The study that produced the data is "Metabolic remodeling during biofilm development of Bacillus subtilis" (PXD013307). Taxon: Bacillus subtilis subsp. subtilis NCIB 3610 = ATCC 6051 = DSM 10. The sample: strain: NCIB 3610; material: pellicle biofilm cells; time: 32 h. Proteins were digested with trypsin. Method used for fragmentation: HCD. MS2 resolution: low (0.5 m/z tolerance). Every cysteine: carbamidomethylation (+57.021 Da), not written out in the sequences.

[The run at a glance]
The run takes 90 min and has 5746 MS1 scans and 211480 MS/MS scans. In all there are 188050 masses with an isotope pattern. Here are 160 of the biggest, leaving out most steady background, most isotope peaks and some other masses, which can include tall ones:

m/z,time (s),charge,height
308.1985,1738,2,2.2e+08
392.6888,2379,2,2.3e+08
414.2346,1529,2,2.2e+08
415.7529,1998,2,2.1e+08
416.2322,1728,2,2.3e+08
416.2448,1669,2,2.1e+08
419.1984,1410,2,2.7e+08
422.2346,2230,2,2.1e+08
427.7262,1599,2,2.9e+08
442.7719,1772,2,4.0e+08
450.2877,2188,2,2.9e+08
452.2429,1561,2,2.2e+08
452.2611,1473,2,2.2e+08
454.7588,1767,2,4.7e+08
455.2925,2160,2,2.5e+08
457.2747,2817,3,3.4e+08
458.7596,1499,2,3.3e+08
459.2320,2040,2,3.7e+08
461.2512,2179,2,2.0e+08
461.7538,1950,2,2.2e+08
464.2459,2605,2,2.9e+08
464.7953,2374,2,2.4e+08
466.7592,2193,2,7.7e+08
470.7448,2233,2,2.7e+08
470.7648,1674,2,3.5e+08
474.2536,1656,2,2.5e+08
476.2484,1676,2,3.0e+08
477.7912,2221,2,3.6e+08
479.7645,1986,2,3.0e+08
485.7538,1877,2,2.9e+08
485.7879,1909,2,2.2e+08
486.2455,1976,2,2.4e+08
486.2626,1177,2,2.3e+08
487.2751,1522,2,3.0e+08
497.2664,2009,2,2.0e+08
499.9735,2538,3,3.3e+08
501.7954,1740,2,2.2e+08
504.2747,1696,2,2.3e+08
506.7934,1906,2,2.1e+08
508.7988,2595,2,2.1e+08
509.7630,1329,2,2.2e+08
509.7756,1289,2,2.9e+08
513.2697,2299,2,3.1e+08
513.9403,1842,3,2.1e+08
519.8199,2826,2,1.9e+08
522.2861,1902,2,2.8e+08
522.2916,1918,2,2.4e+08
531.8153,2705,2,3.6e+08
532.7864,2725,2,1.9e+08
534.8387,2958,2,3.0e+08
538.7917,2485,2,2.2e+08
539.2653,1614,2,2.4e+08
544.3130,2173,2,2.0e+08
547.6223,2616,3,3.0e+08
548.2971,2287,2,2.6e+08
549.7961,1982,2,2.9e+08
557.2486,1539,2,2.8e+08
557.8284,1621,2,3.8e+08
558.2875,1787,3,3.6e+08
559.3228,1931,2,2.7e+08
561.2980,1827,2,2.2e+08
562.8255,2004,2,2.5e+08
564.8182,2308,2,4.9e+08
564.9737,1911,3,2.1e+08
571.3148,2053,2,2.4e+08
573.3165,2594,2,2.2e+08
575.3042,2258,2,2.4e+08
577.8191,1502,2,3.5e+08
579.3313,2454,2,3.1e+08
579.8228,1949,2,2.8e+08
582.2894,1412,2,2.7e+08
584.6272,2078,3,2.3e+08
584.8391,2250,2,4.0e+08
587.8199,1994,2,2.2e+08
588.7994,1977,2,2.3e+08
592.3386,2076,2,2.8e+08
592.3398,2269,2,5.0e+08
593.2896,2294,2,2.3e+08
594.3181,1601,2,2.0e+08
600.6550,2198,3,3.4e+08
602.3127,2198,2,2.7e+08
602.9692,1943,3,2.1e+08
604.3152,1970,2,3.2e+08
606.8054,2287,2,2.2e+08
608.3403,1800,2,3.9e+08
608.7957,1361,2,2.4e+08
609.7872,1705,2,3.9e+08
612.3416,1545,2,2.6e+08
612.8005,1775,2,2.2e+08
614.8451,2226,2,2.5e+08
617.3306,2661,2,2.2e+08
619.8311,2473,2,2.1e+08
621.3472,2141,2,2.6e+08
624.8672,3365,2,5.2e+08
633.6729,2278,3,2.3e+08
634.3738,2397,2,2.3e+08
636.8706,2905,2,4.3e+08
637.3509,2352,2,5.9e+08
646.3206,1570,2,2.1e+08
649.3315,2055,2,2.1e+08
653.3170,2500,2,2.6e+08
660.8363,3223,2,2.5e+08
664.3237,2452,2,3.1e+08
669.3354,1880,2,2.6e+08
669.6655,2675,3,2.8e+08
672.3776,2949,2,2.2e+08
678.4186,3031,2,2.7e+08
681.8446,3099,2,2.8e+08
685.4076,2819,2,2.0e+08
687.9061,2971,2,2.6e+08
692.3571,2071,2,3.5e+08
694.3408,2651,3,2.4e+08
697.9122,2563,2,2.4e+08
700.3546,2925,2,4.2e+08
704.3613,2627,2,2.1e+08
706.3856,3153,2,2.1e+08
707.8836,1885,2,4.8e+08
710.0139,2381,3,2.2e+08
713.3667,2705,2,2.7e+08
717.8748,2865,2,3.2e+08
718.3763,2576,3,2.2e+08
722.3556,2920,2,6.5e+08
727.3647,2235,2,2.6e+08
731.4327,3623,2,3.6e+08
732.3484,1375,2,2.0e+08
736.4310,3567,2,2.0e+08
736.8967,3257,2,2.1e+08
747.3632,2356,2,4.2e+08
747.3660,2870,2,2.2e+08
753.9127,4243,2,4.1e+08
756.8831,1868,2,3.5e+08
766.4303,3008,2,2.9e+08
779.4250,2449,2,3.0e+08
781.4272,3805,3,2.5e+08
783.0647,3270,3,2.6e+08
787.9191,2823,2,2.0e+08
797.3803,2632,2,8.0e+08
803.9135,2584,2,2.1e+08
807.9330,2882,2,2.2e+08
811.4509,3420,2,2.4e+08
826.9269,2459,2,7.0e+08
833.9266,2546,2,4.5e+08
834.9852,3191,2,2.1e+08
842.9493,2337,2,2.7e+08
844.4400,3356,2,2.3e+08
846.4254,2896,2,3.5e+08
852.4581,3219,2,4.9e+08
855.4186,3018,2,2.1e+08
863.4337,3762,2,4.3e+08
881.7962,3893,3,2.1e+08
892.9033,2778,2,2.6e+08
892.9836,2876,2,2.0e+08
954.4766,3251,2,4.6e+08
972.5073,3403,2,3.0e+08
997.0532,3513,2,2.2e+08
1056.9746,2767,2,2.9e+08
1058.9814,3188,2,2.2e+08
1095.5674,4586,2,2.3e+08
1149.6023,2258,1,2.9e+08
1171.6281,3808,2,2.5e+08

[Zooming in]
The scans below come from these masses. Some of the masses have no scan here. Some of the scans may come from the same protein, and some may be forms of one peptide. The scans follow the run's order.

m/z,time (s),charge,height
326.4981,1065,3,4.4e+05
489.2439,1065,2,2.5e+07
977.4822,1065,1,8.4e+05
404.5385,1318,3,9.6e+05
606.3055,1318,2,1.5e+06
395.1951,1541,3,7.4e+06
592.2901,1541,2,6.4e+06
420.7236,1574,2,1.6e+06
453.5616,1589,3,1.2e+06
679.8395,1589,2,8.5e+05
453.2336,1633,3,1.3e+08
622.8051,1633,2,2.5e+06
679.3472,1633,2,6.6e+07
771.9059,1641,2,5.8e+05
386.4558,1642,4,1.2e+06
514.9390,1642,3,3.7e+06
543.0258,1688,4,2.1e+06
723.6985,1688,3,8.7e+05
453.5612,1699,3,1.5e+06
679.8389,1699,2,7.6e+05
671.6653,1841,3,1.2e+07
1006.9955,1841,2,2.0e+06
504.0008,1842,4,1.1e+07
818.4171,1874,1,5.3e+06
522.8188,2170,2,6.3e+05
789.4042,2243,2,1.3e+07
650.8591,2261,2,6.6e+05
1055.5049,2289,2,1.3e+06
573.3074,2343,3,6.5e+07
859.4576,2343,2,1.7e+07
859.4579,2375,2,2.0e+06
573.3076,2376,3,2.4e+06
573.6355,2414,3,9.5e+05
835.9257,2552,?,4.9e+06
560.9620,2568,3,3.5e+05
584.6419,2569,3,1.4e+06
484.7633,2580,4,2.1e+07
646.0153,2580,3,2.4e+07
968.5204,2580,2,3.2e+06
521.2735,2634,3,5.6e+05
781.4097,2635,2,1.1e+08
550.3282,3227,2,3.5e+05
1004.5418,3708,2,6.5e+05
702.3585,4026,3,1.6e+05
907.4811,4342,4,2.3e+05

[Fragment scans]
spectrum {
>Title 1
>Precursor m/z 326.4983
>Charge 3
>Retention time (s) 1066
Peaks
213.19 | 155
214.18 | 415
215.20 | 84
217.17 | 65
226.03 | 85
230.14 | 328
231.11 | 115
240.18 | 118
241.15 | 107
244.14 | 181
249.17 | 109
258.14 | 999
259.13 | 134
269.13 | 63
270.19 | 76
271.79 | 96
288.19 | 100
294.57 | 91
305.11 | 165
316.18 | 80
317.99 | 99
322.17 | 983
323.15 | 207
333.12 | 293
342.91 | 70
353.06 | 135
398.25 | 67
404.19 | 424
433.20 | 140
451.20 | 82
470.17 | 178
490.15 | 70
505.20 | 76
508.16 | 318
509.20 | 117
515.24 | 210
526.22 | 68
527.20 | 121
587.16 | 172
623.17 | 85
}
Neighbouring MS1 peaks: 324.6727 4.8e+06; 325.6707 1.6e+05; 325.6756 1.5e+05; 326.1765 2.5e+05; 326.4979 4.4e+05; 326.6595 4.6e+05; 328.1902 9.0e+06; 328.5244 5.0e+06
Proposed peptide: RTPDGEFR, probability 98%
Peak annotations:
322.17,y2
451.20,y3
508.16,y4
623.17,y5
258.14,b2
470.17,b4
527.20,b5
305.11,y2-NH3
433.20,y3-H2O
490.15,y4-H2O
230.14,a2

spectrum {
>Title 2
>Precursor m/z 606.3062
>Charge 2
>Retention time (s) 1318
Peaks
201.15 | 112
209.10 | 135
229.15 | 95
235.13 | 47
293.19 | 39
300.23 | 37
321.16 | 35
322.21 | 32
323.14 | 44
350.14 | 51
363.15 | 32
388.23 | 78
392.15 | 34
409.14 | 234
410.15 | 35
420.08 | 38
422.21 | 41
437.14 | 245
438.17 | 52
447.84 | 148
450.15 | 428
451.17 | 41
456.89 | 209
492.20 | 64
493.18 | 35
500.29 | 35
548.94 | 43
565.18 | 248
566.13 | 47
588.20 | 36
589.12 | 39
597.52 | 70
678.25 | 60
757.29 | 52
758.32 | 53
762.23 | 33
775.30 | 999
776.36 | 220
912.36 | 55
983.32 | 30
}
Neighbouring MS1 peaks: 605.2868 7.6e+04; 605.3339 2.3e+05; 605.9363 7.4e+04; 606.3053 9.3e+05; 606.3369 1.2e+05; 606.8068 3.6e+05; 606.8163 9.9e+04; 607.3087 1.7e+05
Proposed peptide: DIAHPIN[Deamidated]SSTR, probability 98%
Peak annotations:
363.15,y3
450.15,y4
565.18,y5
678.25,y6
775.30,y7
388.23,y7^2+
912.36,y8
456.89,y8^2+
983.32,y9
492.20,y9^2+
229.15,b2
300.23,b3
437.14,b4
762.23,b7
757.29,y7-H2O
758.32,y7-NH3
447.84,y8-H2O^2+
420.08,b4-NH3
201.15,a2
409.14,a4
438.17,b4 M+1
451.17,y4 M+1
566.13,y5 M+1
776.36,y7 M+1

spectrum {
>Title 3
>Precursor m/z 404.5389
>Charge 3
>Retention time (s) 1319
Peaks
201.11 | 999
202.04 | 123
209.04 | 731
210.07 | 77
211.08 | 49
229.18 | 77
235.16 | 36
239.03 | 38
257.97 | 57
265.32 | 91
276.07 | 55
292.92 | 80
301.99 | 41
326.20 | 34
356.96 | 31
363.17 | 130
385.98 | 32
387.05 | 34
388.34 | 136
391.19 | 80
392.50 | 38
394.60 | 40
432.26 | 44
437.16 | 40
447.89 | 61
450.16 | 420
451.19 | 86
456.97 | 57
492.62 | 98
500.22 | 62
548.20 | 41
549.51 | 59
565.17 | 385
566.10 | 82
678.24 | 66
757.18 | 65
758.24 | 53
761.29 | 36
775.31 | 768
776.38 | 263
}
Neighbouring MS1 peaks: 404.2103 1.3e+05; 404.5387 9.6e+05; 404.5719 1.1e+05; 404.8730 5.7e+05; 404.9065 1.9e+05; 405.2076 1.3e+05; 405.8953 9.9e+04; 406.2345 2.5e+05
Same neutral mass as scan 2, at another charge and at about the same time. The peaks in common include that scan's b4, y3, y4, y5, y6, y7, y7^2+ and y9^2+.
Proposed peptide: DIAHPIN[Deamidated]SSTR, probability 98%
Peak annotations:
276.07,y2
363.17,y3
450.16,y4
565.17,y5
678.24,y6
775.31,y7
388.34,y7^2+
492.62,y9^2+
229.18,b2
437.16,b4
201.11,a2
451.19,y4 M+1
566.10,y5 M+1
776.38,y7 M+1

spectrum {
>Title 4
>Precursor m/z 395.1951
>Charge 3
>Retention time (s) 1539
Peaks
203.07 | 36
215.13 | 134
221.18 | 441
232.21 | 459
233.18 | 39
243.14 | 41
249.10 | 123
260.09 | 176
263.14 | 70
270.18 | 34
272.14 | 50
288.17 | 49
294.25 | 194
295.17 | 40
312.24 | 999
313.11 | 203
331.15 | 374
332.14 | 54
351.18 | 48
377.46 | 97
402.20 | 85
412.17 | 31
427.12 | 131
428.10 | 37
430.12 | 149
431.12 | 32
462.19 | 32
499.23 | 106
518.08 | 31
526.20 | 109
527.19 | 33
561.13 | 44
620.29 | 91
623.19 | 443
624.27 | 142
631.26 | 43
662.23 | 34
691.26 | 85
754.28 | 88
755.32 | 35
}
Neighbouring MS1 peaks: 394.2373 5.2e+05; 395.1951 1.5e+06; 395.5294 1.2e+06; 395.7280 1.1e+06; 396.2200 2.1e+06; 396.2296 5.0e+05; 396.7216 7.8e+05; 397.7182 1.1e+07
Proposed peptide: CVAVMPVDHR, probability 99%
Peak annotations:
427.12,y3
526.20,y4
623.19,y5
754.28,y6
377.46,y6^2+
260.09,b2
331.15,b3
430.12,b4
561.13,b5
412.17,b4-H2O
272.14,b5-H2O^2+
402.20,a4
312.24,y5^2+ or y2
428.10,y3 M+1
431.12,b4 M+1
527.19,y4 M+1
624.27,y5 M+1
755.32,y6 M+1

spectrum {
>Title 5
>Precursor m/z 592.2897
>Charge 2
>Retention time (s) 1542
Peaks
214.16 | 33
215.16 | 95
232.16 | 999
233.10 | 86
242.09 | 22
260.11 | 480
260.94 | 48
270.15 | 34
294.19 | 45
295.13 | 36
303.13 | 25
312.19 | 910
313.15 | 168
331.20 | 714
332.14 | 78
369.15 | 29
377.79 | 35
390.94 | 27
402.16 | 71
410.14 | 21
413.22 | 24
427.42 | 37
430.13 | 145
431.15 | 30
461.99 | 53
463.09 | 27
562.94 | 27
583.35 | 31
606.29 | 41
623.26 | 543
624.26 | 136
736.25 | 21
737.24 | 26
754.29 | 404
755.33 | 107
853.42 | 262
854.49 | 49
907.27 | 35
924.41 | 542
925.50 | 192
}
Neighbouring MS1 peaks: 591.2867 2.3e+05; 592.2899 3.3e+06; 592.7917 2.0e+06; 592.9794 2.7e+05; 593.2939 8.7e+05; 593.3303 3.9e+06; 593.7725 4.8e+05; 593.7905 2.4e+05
Same neutral mass as scan 4, in a different charge state and at about the same time. The peaks in common include scan 4's b2, b3, b4, y5, y6 and y6^2+.
Proposed peptide: CVAVMPVDHR, probability 99%
Peak annotations:
312.19,y2
623.26,y5
754.29,y6
377.79,y6^2+
853.42,y7
924.41,y8
260.11,b2
331.20,b3
430.13,b4
294.19,y2-H2O
410.14,y3-NH3
606.29,y5-NH3
736.25,y6-H2O
737.24,y6-NH3
242.09,b2-H2O
232.16,a2
303.13,a3
402.16,a4
583.35,parent-H2O^2+
431.15,b4 M+1
624.26,y5 M+1
755.33,y6 M+1
925.50,y8 M+1

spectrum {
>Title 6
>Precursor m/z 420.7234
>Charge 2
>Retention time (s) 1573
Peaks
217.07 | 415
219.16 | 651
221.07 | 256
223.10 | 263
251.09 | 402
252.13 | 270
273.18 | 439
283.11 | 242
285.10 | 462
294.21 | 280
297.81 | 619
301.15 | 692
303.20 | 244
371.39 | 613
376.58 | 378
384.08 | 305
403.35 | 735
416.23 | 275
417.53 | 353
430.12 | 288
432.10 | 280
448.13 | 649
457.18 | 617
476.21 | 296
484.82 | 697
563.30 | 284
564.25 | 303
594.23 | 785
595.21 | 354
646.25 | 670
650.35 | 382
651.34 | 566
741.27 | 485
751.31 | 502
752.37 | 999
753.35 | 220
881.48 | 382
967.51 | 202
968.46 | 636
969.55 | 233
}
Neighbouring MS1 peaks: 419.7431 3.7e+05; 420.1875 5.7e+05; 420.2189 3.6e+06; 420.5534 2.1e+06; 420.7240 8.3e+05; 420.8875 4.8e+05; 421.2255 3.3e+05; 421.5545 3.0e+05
Proposed peptide: no peptide assigned

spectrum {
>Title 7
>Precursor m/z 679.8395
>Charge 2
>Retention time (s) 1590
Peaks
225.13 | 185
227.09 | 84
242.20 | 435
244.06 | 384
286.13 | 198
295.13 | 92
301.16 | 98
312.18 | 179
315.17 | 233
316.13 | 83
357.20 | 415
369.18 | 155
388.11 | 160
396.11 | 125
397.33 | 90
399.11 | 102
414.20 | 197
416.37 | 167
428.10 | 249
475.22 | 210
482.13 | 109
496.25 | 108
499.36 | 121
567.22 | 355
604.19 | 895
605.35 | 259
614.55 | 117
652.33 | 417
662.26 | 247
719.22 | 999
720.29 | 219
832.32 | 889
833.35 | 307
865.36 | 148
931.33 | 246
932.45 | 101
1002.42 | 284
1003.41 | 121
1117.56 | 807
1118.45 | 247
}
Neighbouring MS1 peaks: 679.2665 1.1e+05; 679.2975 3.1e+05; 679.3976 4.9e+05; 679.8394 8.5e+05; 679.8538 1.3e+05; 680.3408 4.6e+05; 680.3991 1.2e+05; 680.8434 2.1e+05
Proposed peptide: IQDAVLN[Deamidated]EYHR, probability 98%
Peak annotations:
312.18,y2
475.22,y3
604.19,y4
719.22,y5
832.32,y6
931.33,y7
1002.42,y8
1117.56,y9
242.20,b2
357.20,b3
428.10,b4
295.13,y2-NH3
225.13,b2-NH3
605.35,y4 M+1
720.29,y5 M+1
833.35,y6 M+1
932.45,y7 M+1
1003.41,y8 M+1
1118.45,y9 M+1

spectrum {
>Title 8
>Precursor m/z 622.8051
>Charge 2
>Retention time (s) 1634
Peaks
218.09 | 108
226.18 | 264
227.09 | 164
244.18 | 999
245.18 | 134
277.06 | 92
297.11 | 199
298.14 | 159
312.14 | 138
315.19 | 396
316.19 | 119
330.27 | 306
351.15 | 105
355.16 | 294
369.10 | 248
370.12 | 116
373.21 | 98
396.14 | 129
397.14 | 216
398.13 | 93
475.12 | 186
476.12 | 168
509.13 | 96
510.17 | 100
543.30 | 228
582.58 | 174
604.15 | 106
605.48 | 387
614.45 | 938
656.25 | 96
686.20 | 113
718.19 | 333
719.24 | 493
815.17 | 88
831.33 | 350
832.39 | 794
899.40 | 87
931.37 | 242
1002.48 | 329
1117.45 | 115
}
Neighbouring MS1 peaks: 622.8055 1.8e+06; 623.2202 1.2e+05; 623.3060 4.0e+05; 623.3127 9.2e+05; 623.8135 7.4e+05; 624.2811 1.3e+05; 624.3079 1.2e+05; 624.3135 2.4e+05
Against scan 7, the neutral mass is about 114.07 Da lighter. The peaks in common include scan 7's y2, y3 and y4. Moved by the same mass: scan 7's y6 to 718.19 (y5 here).
Proposed peptide: QDAVLNEYHR, probability 99%
Peak annotations:
312.14,y2
475.12,y3
604.15,y4
718.19,y5
831.33,y6
244.18,b2
315.19,b3
226.18,b2-H2O
297.11,b3-H2O
396.14,b4-H2O
397.14,b4-NH3
509.13,b5-H2O
510.17,b5-NH3

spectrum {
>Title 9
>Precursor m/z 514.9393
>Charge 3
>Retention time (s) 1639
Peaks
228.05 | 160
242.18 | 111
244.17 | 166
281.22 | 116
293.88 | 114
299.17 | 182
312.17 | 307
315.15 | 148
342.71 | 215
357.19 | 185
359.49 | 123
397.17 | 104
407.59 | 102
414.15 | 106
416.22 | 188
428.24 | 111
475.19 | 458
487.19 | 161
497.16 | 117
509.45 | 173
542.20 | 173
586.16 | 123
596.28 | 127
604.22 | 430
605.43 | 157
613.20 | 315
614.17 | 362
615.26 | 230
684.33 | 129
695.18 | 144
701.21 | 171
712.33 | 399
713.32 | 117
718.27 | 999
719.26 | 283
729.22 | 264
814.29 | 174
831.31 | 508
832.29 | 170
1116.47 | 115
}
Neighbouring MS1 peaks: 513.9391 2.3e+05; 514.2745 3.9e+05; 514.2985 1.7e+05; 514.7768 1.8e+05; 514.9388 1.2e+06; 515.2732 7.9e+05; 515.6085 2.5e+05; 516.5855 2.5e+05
Against scan 8, the neutral mass is about 298.20 Da heavier. Shared peaks include scan 8's y2, y3, y4, y5 and y6. Moved by the same mass: that scan's b2 to 542.20 (b5 here), b3 to 613.20 (b6 here).
Proposed peptide: GKIQDAVLNEYHR, probability 99%
Peak annotations:
312.17,y2
475.19,y3
604.22,y4
718.27,y5
831.31,y6
416.22,y6^2+
1116.47,y9
299.17,b3
542.20,b5
613.20,b6
712.33,b7
357.19,b7^2+
586.16,y4-H2O
701.21,y5-NH3
814.29,y6-NH3
281.22,b3-H2O
596.28,b6-NH3
713.32,b7 M+1
719.26,y5 M+1
832.29,y6 M+1

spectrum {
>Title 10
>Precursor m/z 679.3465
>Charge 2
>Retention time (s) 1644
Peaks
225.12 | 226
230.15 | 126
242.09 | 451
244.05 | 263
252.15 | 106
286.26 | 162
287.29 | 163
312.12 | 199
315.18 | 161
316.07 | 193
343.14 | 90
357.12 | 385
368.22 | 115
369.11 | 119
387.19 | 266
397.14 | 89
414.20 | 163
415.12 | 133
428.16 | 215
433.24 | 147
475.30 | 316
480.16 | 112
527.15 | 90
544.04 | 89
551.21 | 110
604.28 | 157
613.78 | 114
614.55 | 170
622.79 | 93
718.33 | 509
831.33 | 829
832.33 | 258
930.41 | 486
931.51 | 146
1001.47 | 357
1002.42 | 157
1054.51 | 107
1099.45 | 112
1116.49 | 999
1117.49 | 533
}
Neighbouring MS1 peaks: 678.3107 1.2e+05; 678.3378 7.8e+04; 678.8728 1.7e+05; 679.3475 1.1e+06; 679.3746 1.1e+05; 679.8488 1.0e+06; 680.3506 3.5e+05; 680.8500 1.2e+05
Against scan 7, this peptide measures about 0.99 Da lighter. Shared peaks include scan 7's b2, b3, b4, y2, y3 and y4.
Proposed peptide: IQDAVLNEYHR, probability 99%
Peak annotations:
312.12,y2
475.30,y3
604.28,y4
718.33,y5
831.33,y6
930.41,y7
1001.47,y8
1116.49,y9
622.79,y10^2+
242.09,b2
357.12,b3
428.16,b4
527.15,b5
1099.45,y9-NH3
613.78,y10-H2O^2+
225.12,b2-NH3
832.33,y6 M+1
931.51,y7 M+1
1002.42,y8 M+1
1117.49,y9 M+1

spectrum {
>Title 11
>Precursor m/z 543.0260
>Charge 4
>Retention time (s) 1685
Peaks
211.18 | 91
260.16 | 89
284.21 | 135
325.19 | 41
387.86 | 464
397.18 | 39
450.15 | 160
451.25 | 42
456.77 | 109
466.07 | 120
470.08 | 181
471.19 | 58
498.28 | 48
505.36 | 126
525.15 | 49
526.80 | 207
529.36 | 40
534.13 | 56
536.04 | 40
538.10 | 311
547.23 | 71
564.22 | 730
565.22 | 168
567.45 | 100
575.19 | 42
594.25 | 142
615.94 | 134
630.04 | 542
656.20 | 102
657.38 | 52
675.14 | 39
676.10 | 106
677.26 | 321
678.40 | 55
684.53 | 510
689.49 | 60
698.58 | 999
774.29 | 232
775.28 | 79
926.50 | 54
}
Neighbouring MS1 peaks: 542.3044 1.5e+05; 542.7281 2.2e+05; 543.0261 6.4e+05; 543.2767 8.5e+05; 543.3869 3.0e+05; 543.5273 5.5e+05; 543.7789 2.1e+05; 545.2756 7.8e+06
Proposed peptide: RTPDGEFRDIAHPINSSTR, probability 99%
Peak annotations:
450.15,y4
564.22,y5
677.26,y6
774.29,y7
387.86,y7^2+
505.36,y13^3+
567.45,y15^3+
470.08,b4
656.20,b6
594.25,b10^2+
630.04,b11^2+
698.58,b12^2+
466.07,b12^3+
547.23,y5-NH3
451.25,y4 M+1
471.19,b4 M+1
565.22,y5 M+1
657.38,b6 M+1
678.40,y6 M+1

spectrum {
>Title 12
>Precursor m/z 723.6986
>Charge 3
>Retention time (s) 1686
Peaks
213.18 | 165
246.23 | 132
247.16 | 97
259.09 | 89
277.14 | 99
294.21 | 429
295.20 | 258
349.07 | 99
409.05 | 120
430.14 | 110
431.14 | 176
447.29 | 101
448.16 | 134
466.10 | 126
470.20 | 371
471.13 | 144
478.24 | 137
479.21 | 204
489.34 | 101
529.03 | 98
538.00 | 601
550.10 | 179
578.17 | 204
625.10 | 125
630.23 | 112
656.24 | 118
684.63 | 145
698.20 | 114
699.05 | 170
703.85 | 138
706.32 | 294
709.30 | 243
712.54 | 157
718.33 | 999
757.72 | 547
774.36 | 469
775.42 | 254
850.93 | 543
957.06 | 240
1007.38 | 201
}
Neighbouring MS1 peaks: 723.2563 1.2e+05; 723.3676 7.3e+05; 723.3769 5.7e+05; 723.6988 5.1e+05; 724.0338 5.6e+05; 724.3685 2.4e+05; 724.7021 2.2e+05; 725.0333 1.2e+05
Same neutral mass as scan 11, at another charge and at about the same time. The peaks in common include that scan's b4, b6, b11^2+, b12^2+, b12^3+ and y7.
Proposed peptide: RTPDGEFRDIAHPINSSTR, probability 90%
Peak annotations:
774.36,y7
757.72,y13^2+
850.93,y15^2+
1007.38,y18^2+
470.20,b4
656.24,b6
538.00,b9^2+
630.23,b11^2+
698.20,b12^2+
466.10,b12^3+
259.09,y2-NH3
471.13,b4 M+1
775.42,y7 M+1

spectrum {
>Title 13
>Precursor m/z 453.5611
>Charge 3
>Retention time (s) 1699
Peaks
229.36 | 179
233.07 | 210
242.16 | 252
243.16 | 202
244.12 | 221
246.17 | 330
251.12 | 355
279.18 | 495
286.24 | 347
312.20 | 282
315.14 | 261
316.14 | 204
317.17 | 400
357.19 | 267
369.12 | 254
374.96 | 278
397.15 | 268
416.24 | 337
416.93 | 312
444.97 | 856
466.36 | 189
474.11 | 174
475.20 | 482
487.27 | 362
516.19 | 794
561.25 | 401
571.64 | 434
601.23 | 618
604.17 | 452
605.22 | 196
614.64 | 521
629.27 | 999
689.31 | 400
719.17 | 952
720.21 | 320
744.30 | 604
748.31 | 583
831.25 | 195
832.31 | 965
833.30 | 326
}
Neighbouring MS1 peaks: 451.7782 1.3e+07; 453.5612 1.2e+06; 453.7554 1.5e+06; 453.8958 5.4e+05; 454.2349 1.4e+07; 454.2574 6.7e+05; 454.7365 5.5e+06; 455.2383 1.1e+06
Same neutral mass as scan 7, in a different charge state, but 2 min later. The peaks in common include that scan's b2, b3, y2, y3, y4, y5 and y6.
Proposed peptide: IQDAVLN[Deamidated]EYHR, probability 95%
Peak annotations:
312.20,y2
475.20,y3
604.17,y4
719.17,y5
832.31,y6
416.93,y6^2+
466.36,y7^2+
242.16,b2
357.19,b3
369.12,b7-H2O^2+
605.22,y4 M+1
720.21,y5 M+1
833.30,y6 M+1

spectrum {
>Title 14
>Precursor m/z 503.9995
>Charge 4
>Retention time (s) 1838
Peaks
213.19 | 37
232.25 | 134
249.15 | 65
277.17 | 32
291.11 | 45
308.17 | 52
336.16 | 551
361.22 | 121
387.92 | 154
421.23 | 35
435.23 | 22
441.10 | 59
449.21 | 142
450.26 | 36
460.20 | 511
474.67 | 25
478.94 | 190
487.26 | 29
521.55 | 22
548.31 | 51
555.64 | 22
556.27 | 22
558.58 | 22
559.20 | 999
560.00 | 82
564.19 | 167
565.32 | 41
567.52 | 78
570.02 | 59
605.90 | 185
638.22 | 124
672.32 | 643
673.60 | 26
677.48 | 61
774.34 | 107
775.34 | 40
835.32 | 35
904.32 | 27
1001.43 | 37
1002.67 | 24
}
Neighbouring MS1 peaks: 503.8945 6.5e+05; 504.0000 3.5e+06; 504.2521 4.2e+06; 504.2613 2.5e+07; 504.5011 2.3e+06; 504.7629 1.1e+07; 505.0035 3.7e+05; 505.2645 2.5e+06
Relative to scan 11, this peptide measures about 156.11 Da lighter. Recurring here: scan 11's y5, y6, y7 and y7^2+.
Proposed peptide: TPDGEFRDIAHPINSSTR, probability 90%
Peak annotations:
564.19,y5
677.48,y6
774.34,y7
387.92,y7^2+
638.22,y17^3+
460.20,b8^2+
605.90,y11^2+ or y16^3+
565.32,y5 M+1
775.34,y7 M+1

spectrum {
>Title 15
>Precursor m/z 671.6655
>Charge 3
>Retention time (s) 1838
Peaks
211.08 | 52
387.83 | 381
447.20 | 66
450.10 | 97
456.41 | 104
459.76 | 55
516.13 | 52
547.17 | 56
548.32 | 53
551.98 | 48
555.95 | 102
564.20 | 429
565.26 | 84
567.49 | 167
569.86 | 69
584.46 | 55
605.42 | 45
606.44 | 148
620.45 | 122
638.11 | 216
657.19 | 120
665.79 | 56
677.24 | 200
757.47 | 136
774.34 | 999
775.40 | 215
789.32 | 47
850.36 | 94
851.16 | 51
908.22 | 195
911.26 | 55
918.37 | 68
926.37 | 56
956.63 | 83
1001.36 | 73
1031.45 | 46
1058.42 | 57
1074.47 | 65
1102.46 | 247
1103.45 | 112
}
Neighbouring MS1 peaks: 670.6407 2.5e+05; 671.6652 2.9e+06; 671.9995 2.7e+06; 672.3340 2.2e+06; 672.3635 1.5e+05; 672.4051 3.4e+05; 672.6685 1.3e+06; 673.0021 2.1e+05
Same neutral mass as scan 14, at another charge and at about the same time. The peaks in common include that scan's b8^2+, y5, y6, y7, y7^2+ and y17^3+.
Proposed peptide: TPDGEFRDIAHPINSSTR, probability 99%
Peak annotations:
450.10,y4
564.20,y5
677.24,y6
774.34,y7
387.83,y7^2+
757.47,y13^2+
850.36,y15^2+
567.49,y15^3+
908.22,y16^2+
956.63,y17^2+
638.11,y17^3+
918.37,b8
459.76,b8^2+
1031.45,b9
516.13,b9^2+
1102.46,b10
551.98,b10^2+
620.45,b11^2+
547.17,y5-NH3
456.41,y8^2+ or y12^3+
665.79,parent-H2O^3+
565.26,y5 M+1
775.40,y7 M+1
1103.45,b10 M+1

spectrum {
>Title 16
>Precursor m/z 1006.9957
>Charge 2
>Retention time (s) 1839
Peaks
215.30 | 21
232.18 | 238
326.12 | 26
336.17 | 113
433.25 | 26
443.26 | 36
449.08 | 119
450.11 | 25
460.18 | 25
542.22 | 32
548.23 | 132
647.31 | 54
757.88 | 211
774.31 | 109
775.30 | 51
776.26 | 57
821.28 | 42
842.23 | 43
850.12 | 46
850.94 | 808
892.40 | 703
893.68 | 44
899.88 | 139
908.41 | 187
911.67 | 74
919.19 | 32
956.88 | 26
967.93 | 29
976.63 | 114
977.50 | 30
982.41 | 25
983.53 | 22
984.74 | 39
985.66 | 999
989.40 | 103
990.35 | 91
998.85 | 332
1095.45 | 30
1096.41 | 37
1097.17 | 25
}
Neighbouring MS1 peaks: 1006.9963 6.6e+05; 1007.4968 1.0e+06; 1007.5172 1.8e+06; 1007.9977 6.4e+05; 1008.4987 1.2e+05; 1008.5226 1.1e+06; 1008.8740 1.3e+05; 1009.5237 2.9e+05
The same neutral mass as scan 15, in a different charge state and at about the same time. Shared peaks include that scan's y7, y13^2+ and y16^2+.
Proposed peptide: TPDGEFRDIAHPINSSTR, probability 99%
Peak annotations:
774.31,y7
911.67,y8
982.41,y9
1095.45,y10
548.23,y10^2+
757.88,y13^2+
908.41,y16^2+
647.31,b6
433.25,y4-NH3
998.85,parent-NH3^2+

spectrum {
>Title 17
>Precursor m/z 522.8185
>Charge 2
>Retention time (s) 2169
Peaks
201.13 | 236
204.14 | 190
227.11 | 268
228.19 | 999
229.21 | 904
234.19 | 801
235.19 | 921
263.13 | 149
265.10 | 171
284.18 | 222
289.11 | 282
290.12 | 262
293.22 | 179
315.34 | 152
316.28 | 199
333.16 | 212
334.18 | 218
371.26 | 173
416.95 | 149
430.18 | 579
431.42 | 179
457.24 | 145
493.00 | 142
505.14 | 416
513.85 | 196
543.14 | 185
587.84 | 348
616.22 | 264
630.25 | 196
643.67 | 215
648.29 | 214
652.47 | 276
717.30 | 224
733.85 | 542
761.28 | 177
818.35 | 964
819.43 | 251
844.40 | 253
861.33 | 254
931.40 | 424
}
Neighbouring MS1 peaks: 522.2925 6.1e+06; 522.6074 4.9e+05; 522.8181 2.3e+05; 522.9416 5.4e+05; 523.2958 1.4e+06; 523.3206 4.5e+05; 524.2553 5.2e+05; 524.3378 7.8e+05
Proposed peptide: LITSSLPSVK, probability 99%
Peak annotations:
333.16,y3
430.18,y4
543.14,y5
630.25,y6
717.30,y7
818.35,y8
931.40,y9
227.11,b2
513.85,parent-H2O^2+
819.43,y8 M+1

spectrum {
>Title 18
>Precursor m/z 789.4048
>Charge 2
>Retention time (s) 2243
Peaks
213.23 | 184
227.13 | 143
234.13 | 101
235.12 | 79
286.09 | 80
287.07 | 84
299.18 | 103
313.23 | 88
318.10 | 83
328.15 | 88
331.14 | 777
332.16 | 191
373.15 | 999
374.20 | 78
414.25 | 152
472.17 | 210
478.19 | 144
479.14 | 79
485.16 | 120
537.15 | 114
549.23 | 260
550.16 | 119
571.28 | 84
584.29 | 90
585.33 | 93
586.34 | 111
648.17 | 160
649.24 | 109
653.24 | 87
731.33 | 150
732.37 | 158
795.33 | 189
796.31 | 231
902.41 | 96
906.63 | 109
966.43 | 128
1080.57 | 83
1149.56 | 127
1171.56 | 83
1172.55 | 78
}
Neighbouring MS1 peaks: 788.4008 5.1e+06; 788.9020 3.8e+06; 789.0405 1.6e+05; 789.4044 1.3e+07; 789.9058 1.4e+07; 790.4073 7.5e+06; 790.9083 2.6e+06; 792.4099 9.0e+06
Proposed peptide: VIDGNNGLFVAM[Oxidation]PSK, probability 99%
Peak annotations:
234.13,y2
331.14,y3
478.19,y4
549.23,y5
648.17,y6
795.33,y7
213.23,b2
328.15,b3
313.23,y3-H2O
653.24,b7-NH3
585.33,a6
902.41,a9
550.16,y5 M+1

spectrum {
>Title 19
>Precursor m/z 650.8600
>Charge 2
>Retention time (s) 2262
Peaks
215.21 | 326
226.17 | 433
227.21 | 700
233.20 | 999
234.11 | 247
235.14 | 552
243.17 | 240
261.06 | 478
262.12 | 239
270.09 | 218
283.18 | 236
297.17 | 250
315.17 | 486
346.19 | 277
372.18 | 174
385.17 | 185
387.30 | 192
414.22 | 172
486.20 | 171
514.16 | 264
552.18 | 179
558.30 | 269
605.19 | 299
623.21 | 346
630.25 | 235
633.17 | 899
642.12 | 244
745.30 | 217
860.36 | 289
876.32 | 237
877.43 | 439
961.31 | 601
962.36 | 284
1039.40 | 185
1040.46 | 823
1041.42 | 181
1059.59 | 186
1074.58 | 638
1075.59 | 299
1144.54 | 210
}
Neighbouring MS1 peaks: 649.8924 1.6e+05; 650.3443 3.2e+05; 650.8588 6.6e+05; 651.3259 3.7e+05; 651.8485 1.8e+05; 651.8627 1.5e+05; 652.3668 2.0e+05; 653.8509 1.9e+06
Proposed peptide: IIITDDQDIVR, probability 99%
Peak annotations:
387.30,y3
630.25,y5
745.30,y6
860.36,y7
961.31,y8
1074.58,y9
227.21,b2
642.12,parent-H2O^2+
962.36,y8 M+1
1075.59,y9 M+1

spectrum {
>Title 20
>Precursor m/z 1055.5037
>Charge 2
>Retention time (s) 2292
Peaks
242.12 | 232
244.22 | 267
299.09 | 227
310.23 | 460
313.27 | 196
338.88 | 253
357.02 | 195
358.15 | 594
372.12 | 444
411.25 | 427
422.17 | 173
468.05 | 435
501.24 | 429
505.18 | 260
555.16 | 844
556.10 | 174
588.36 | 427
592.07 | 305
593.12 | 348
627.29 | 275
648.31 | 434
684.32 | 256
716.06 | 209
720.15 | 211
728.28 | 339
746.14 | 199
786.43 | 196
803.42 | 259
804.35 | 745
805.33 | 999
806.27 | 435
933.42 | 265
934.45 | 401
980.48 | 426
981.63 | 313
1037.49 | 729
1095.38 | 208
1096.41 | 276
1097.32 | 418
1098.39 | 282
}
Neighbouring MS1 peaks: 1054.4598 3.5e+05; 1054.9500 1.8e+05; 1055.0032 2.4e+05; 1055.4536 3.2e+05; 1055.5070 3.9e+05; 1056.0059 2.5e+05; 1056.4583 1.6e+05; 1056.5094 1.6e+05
Proposed peptide: unassigned

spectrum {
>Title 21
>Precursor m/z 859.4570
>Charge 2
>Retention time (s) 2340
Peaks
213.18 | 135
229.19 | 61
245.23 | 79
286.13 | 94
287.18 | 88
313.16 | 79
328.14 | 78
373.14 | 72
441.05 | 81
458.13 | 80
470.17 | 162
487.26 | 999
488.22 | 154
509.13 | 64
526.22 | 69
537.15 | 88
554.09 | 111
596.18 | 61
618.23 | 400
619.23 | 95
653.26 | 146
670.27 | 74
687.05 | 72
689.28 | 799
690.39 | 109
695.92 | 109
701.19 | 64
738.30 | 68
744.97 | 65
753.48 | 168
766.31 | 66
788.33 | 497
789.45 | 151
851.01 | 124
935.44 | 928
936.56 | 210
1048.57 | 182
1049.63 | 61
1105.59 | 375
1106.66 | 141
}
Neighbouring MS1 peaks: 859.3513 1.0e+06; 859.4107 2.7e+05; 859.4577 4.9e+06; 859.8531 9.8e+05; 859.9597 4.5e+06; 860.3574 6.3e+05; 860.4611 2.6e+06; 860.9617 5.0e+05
Against scan 18, this peptide measures about 140.10 Da heavier. The peaks in common include scan 18's b2 and b3. Moved by the same mass: scan 18's y4 to 618.23 (y5 here), y5 to 689.28 (y6 here), y6 to 788.33 (y7 here), y7 to 935.44 (y8 here).
Proposed peptide: VIDGNNGLFVAMPSKR, probability 99%
Peak annotations:
487.26,y4
618.23,y5
689.28,y6
788.33,y7
935.44,y8
1048.57,y9
1105.59,y10
695.92,y13^2+
753.48,y14^2+
213.18,b2
328.14,b3
670.27,b7
286.13,y2-NH3
373.14,y3-NH3
470.17,y4-NH3
596.18,b6-NH3
653.26,b7-NH3
766.31,b8-NH3
488.22,y4 M+1
619.23,y5 M+1
690.39,y6 M+1
789.45,y7 M+1
936.56,y8 M+1
1049.63,y9 M+1
1106.66,y10 M+1

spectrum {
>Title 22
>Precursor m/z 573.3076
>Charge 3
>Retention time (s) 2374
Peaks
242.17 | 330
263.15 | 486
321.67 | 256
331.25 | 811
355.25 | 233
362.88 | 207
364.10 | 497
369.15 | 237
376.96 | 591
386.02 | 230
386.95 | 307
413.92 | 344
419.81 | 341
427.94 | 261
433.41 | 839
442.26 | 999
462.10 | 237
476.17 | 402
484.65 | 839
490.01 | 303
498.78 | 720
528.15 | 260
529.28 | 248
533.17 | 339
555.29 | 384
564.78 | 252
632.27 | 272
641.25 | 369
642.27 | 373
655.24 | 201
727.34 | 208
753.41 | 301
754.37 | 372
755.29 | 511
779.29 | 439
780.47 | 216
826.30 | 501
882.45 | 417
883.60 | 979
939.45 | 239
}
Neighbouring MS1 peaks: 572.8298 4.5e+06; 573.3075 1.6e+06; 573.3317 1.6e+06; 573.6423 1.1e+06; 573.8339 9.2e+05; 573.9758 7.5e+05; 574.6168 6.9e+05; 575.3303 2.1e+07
Proposed peptide: RVIDGNNGLFVAMPSK, probability 99%
Peak annotations:
331.25,y3
462.10,y4
533.17,y5
632.27,y6
779.29,y7
369.15,b3
655.24,b6
826.30,b8
413.92,b8^2+
939.45,b9
780.47,y7 M+1

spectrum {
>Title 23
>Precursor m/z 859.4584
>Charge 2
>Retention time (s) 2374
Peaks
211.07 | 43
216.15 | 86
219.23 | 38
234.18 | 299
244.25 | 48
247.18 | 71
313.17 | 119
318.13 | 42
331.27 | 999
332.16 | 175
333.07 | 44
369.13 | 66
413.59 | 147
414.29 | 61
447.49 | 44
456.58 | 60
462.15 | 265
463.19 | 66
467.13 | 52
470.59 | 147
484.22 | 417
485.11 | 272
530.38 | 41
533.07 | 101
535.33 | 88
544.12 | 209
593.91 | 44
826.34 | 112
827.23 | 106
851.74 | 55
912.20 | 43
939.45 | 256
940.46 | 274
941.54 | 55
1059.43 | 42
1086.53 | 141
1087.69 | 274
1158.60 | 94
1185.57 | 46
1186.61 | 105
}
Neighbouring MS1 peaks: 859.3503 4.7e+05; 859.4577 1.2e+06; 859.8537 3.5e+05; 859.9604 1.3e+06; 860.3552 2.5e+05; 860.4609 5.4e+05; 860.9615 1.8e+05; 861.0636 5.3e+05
Same neutral mass as scan 22, at another charge and at about the same time. The peaks in common include scan 22's b3, b8, b8^2+, b9, y3, y4 and y5.
Proposed peptide: RVIDGNNGLFVAMPSK, probability 99%
Peak annotations:
234.18,y2
331.27,y3
462.15,y4
533.07,y5
369.13,b3
484.22,b4
826.34,b8
413.59,b8^2+
939.45,b9
1086.53,b10
1185.57,b11
216.15,y2-H2O
313.17,y3-H2O
467.13,b4-NH3
463.19,y4 M+1

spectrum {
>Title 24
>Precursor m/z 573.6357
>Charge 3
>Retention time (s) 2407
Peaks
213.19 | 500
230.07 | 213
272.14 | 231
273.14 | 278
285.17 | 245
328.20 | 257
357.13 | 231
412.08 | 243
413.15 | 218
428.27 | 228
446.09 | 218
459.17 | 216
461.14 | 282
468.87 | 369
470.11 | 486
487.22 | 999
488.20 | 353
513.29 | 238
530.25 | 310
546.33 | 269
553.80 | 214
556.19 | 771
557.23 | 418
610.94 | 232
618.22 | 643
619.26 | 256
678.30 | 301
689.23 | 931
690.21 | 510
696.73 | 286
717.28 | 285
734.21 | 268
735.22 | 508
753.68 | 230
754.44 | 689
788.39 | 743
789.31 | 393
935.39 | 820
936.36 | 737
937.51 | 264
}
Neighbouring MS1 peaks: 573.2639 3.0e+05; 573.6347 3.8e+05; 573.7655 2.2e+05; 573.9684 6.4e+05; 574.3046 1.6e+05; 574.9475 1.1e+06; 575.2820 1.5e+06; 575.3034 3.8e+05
Compared with scan 21, the neutral mass is about 0.99 Da heavier. Recurring here: that scan's b2, b3, y4, y5, y6, y7, y8 and y14^2+.
Proposed peptide: VIDGNN[Deamidated]GLFVAMPSKR, probability 85%
Peak annotations:
487.22,y4
618.22,y5
689.23,y6
788.39,y7
935.39,y8
553.80,y10^2+
610.94,y11^2+
696.73,y13^2+
753.68,y14^2+
213.19,b2
328.20,b3
285.17,y2-H2O
357.13,a4
488.20,y4 M+1
619.26,y5 M+1
690.21,y6 M+1
789.31,y7 M+1

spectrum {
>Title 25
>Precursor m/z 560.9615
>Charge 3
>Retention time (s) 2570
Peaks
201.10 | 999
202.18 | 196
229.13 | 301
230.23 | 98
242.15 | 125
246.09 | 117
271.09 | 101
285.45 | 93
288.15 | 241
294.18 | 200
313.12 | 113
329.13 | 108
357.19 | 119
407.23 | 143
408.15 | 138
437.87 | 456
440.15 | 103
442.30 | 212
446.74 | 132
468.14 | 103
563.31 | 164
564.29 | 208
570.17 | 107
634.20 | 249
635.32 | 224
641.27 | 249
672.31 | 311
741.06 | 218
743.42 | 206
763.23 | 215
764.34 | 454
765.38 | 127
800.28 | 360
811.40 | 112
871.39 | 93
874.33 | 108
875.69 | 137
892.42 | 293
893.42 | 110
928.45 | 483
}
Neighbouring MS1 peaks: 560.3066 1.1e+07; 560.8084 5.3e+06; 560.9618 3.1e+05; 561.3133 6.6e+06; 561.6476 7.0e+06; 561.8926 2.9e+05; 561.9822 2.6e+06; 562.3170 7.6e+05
Proposed peptide: not identified

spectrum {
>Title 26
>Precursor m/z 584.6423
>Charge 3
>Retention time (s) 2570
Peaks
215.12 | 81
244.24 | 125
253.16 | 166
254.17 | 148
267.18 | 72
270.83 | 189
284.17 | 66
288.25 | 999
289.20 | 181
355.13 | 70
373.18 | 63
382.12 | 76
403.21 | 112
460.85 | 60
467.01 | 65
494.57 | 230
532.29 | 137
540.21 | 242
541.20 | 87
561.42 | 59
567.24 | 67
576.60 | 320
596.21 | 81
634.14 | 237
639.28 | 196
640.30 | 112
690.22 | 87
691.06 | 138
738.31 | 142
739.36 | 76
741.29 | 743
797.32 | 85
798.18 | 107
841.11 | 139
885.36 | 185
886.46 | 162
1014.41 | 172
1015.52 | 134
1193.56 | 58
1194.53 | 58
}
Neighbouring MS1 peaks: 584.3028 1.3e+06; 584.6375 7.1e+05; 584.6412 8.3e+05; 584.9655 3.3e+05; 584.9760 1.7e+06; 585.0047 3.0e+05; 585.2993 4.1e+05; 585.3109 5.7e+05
Proposed peptide: ASITLDHEFVVHDIR, probability 99%
Peak annotations:
288.25,y2
403.21,y3
540.21,y4
270.83,y4^2+
639.28,y5
885.36,y7
576.60,y9^2+
634.14,y10^2+
690.22,y11^2+
460.85,y11^3+
741.29,y12^2+
494.57,y12^3+
797.32,y13^2+
841.11,y14^2+
373.18,b4
567.24,y9-H2O^2+
355.13,b4-H2O
1194.53,b11-H2O
738.31,y6 or b7
1014.41,b9 or y8
541.20,y4 M+1

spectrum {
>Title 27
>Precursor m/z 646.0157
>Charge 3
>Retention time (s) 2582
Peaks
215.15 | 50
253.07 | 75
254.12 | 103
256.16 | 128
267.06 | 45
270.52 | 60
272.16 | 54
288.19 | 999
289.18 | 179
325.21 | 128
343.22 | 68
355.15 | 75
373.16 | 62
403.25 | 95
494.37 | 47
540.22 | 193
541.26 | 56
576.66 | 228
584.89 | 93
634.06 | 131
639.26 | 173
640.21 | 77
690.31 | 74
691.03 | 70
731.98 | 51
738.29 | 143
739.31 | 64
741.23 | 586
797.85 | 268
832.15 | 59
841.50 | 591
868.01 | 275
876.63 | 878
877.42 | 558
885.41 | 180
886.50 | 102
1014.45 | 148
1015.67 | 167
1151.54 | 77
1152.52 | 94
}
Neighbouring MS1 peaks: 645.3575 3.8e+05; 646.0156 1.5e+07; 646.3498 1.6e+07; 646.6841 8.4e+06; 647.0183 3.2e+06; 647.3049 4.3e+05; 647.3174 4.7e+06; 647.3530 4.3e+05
Compared with scan 26, this peptide measures about 184.12 Da heavier. Shared peaks include scan 26's y4, y4^2+, y5, y7, y9^2+, y10^2+, y12^2+ and y12^3+.
Proposed peptide: AIASITLDHEFVVHDIR, probability 99%
Peak annotations:
288.19,y2
403.25,y3
540.22,y4
270.52,y4^2+
639.26,y5
738.29,y6
885.41,y7
1014.45,y8
1151.54,y9
576.66,y9^2+
634.06,y10^2+
741.23,y12^2+
494.37,y12^3+
797.85,y13^2+
876.63,y15^2+
584.89,y15^3+
256.16,b3
343.22,b4
731.98,y12-H2O^2+
325.21,b4-H2O
541.26,y4 M+1
640.21,y5 M+1
739.31,y6 M+1
886.50,y7 M+1

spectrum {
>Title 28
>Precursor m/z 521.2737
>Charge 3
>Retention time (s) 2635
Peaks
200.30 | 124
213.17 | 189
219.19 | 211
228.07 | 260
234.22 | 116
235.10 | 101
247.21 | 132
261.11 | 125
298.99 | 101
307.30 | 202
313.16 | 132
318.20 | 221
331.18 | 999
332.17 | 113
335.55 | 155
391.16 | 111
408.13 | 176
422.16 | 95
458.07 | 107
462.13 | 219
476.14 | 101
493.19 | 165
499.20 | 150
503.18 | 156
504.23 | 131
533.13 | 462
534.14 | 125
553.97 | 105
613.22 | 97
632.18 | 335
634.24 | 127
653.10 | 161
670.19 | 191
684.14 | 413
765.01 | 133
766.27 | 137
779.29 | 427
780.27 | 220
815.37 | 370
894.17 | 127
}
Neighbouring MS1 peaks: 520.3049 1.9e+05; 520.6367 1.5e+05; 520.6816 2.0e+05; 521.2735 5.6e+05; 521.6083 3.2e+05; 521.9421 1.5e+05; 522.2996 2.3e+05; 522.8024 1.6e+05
Relative to scan 18, this peptide measures about 16.00 Da lighter. The peaks in common include that scan's b2 and y3. Moved by the same mass: that scan's y4 to 462.13, y5 to 533.13, y6 to 632.18, y7 to 779.29.
Proposed peptide: VIDGNNGLFVAMPSK, probability 99%
Peak annotations:
331.18,y3
462.13,y4
533.13,y5
632.18,y6
779.29,y7
213.17,b2
499.20,b5
613.22,b6
670.19,b7
335.55,b7^2+
534.14,y5 M+1
780.27,y7 M+1

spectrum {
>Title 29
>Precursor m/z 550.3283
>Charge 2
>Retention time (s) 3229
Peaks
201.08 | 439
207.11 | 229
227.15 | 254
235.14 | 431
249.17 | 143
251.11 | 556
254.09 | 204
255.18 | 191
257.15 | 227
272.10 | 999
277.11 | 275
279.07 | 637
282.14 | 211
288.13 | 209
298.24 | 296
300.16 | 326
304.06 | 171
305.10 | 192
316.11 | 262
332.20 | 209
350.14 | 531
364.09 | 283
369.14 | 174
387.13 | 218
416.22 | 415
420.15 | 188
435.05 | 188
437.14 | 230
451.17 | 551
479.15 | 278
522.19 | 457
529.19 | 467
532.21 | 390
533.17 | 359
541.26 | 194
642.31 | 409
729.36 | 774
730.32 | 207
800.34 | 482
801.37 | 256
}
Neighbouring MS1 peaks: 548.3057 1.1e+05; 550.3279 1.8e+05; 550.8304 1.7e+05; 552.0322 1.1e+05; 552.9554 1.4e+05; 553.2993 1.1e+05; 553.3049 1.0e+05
Proposed peptide: EGLASLLQLR, probability 99%
Peak annotations:
288.13,y2
416.22,y3
529.19,y4
642.31,y5
729.36,y6
800.34,y7
300.16,b3
282.14,b3-H2O
272.10,a3
541.26,parent-H2O^2+
730.32,y6 M+1
801.37,y7 M+1

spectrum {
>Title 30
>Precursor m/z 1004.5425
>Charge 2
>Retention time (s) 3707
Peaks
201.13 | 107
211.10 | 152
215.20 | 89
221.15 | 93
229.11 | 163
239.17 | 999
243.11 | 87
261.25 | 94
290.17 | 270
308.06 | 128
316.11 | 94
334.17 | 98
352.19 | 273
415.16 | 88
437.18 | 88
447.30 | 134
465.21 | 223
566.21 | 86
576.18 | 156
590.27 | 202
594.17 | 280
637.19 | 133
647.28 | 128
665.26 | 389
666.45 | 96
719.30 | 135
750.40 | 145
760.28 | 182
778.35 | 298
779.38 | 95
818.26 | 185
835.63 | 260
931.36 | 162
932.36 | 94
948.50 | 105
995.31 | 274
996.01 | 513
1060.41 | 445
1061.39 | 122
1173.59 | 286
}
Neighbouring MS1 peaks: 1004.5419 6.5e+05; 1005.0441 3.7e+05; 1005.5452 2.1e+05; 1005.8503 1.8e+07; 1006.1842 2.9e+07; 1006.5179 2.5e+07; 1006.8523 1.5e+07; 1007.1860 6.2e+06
Proposed peptide: HTLLEALGIEIVENTAER, probability 99%
Peak annotations:
590.27,y5
719.30,y6
818.26,y7
931.36,y8
1060.41,y9
1173.59,y10
239.17,b2
352.19,b3
465.21,b4
594.17,b5
665.26,b6
778.35,b7
835.63,b8
948.50,b9
221.15,b2-H2O
334.17,b3-H2O
447.30,b4-H2O
576.18,b5-H2O
647.28,b6-H2O
760.28,b7-H2O
211.10,a2
437.18,a4
566.21,a5
637.19,a6
750.40,a7
995.31,parent-H2O^2+
666.45,b6 M+1
779.38,b7 M+1
932.36,y8 M+1
1061.39,y9 M+1

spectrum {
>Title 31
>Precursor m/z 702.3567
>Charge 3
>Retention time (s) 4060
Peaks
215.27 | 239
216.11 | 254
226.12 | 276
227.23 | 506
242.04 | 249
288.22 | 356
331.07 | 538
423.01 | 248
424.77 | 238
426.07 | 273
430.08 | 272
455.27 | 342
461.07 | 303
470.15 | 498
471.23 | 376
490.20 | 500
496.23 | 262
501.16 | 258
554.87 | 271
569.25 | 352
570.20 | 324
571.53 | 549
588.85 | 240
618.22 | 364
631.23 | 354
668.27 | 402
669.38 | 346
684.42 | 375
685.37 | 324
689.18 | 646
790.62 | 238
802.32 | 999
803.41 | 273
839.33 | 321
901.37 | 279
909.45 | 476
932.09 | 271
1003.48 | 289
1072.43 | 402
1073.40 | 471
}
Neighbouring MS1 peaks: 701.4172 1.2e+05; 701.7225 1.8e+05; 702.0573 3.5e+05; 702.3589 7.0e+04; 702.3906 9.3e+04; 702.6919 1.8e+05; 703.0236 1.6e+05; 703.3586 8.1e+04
Proposed peptide: unassigned

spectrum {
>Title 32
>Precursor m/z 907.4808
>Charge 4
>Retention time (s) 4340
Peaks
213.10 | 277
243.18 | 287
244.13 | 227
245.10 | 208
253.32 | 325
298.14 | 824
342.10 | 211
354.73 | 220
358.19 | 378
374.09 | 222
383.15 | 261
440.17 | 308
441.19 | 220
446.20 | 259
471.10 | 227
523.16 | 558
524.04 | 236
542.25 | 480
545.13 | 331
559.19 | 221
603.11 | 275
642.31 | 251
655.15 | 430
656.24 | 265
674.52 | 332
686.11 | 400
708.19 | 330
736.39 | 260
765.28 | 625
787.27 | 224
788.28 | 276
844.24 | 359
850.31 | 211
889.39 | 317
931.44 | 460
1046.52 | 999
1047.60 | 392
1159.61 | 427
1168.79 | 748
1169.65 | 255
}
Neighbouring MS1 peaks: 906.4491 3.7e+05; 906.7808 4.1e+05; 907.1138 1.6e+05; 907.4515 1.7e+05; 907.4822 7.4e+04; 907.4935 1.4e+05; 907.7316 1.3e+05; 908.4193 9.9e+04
Proposed peptide: GINEIEKPNELLDLTEREIEVLAELGYGLNNK isolated at M+1, probability 85%
Peak annotations:
545.13,y5
708.19,y6
354.73,y6^2+
765.28,y7
383.15,y7^2+
736.39,b19^3+
1168.79,b20^2+
850.31,b22^3+
471.10,y4-NH3
1159.61,b20-H2O^2+

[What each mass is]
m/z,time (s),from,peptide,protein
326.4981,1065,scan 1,RTPDGEFR,spoVG
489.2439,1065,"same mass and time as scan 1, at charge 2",RTPDGEFR,spoVG
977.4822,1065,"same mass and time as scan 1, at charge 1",RTPDGEFR,spoVG
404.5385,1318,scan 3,DIAHPIN[Deamidated]SSTR,a variant or close relative of spoVG
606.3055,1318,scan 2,DIAHPIN[Deamidated]SSTR,a variant or close relative of spoVG
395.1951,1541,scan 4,CVAVMPVDHR,Thioesterase domain-containing protein (A0AAP1EA31)
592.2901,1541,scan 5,CVAVMPVDHR,Thioesterase domain-containing protein (A0AAP1EA31)
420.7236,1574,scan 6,unlabelled,-
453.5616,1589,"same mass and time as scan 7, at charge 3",IQDAVLN[Deamidated]EYHR,spoVG
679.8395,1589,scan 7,IQDAVLN[Deamidated]EYHR,spoVG
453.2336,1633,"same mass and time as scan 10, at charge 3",IQDAVLNEYHR,spoVG
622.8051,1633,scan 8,QDAVLNEYHR,spoVG
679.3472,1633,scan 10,IQDAVLNEYHR,spoVG
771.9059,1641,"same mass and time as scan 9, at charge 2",GKIQDAVLNEYHR,spoVG
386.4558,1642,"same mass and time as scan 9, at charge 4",GKIQDAVLNEYHR,spoVG
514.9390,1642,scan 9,GKIQDAVLNEYHR,spoVG
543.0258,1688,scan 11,RTPDGEFRDIAHPINSSTR,a variant or close relative of spoVG
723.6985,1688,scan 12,RTPDGEFRDIAHPINSSTR,a variant or close relative of spoVG
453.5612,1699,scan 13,IQDAVLN[Deamidated]EYHR,spoVG
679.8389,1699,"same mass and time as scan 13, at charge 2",IQDAVLN[Deamidated]EYHR,spoVG
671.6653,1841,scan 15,TPDGEFRDIAHPINSSTR,a variant or close relative of spoVG
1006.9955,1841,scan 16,TPDGEFRDIAHPINSSTR,a variant or close relative of spoVG
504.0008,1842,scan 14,TPDGEFRDIAHPINSSTR,a variant or close relative of spoVG
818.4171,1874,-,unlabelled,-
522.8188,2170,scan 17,LITSSLPSVK,lnrK
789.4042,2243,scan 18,VIDGNNGLFVAM[Oxidation]PSK,spoVG
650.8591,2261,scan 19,IIITDDQDIVR,lnrK
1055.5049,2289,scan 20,unlabelled,-
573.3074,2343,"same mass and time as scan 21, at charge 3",VIDGNNGLFVAMPSKR,spoVG
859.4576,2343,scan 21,VIDGNNGLFVAMPSKR,spoVG
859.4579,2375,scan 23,RVIDGNNGLFVAMPSK,spoVG
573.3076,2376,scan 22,RVIDGNNGLFVAMPSK,spoVG
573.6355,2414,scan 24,VIDGNN[Deamidated]GLFVAMPSKR,spoVG
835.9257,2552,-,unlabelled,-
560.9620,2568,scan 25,unlabelled,-
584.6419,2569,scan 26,ASITLDHEFVVHDIR,spoVG
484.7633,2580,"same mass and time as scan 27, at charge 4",AIASITLDHEFVVHDIR,spoVG
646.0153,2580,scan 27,AIASITLDHEFVVHDIR,spoVG
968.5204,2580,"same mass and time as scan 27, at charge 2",AIASITLDHEFVVHDIR,spoVG
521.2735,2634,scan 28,VIDGNNGLFVAMPSK,spoVG
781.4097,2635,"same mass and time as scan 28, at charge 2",VIDGNNGLFVAMPSK,spoVG
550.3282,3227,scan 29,EGLASLLQLR,lnrK
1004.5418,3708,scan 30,HTLLEALGIEIVENTAER,Thioesterase domain-containing protein (A0AAP1EA31)
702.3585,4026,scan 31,unlabelled,-
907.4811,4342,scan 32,GINEIEKPNELLDLTEREIEVLAELGYGLNNK isolated at M+1,lnrK

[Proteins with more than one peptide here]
- Scans 1, 2, 3, 7, 8, 9, 10, 11, 12, 13, 14, 15, 16, 18, 21, 22, 23, 24, 26, 27 and 28: 12 peptides of Putative septation protein SpoVG (spoVG, P28015) or of its close relatives.
- Scans 4, 5 and 30: 2 peptides of Thioesterase domain-containing protein (B4122_3341, A0AAP1EA31). These scans cover residues 6-33 of its 127 residues.
- Scans 17, 19, 29 and 32: 4 peptides of Transcriptional regulatory protein LnrK (lnrK, P94439). These scans cover residues 4-24, 68-77 and 145-176 of its 220 residues.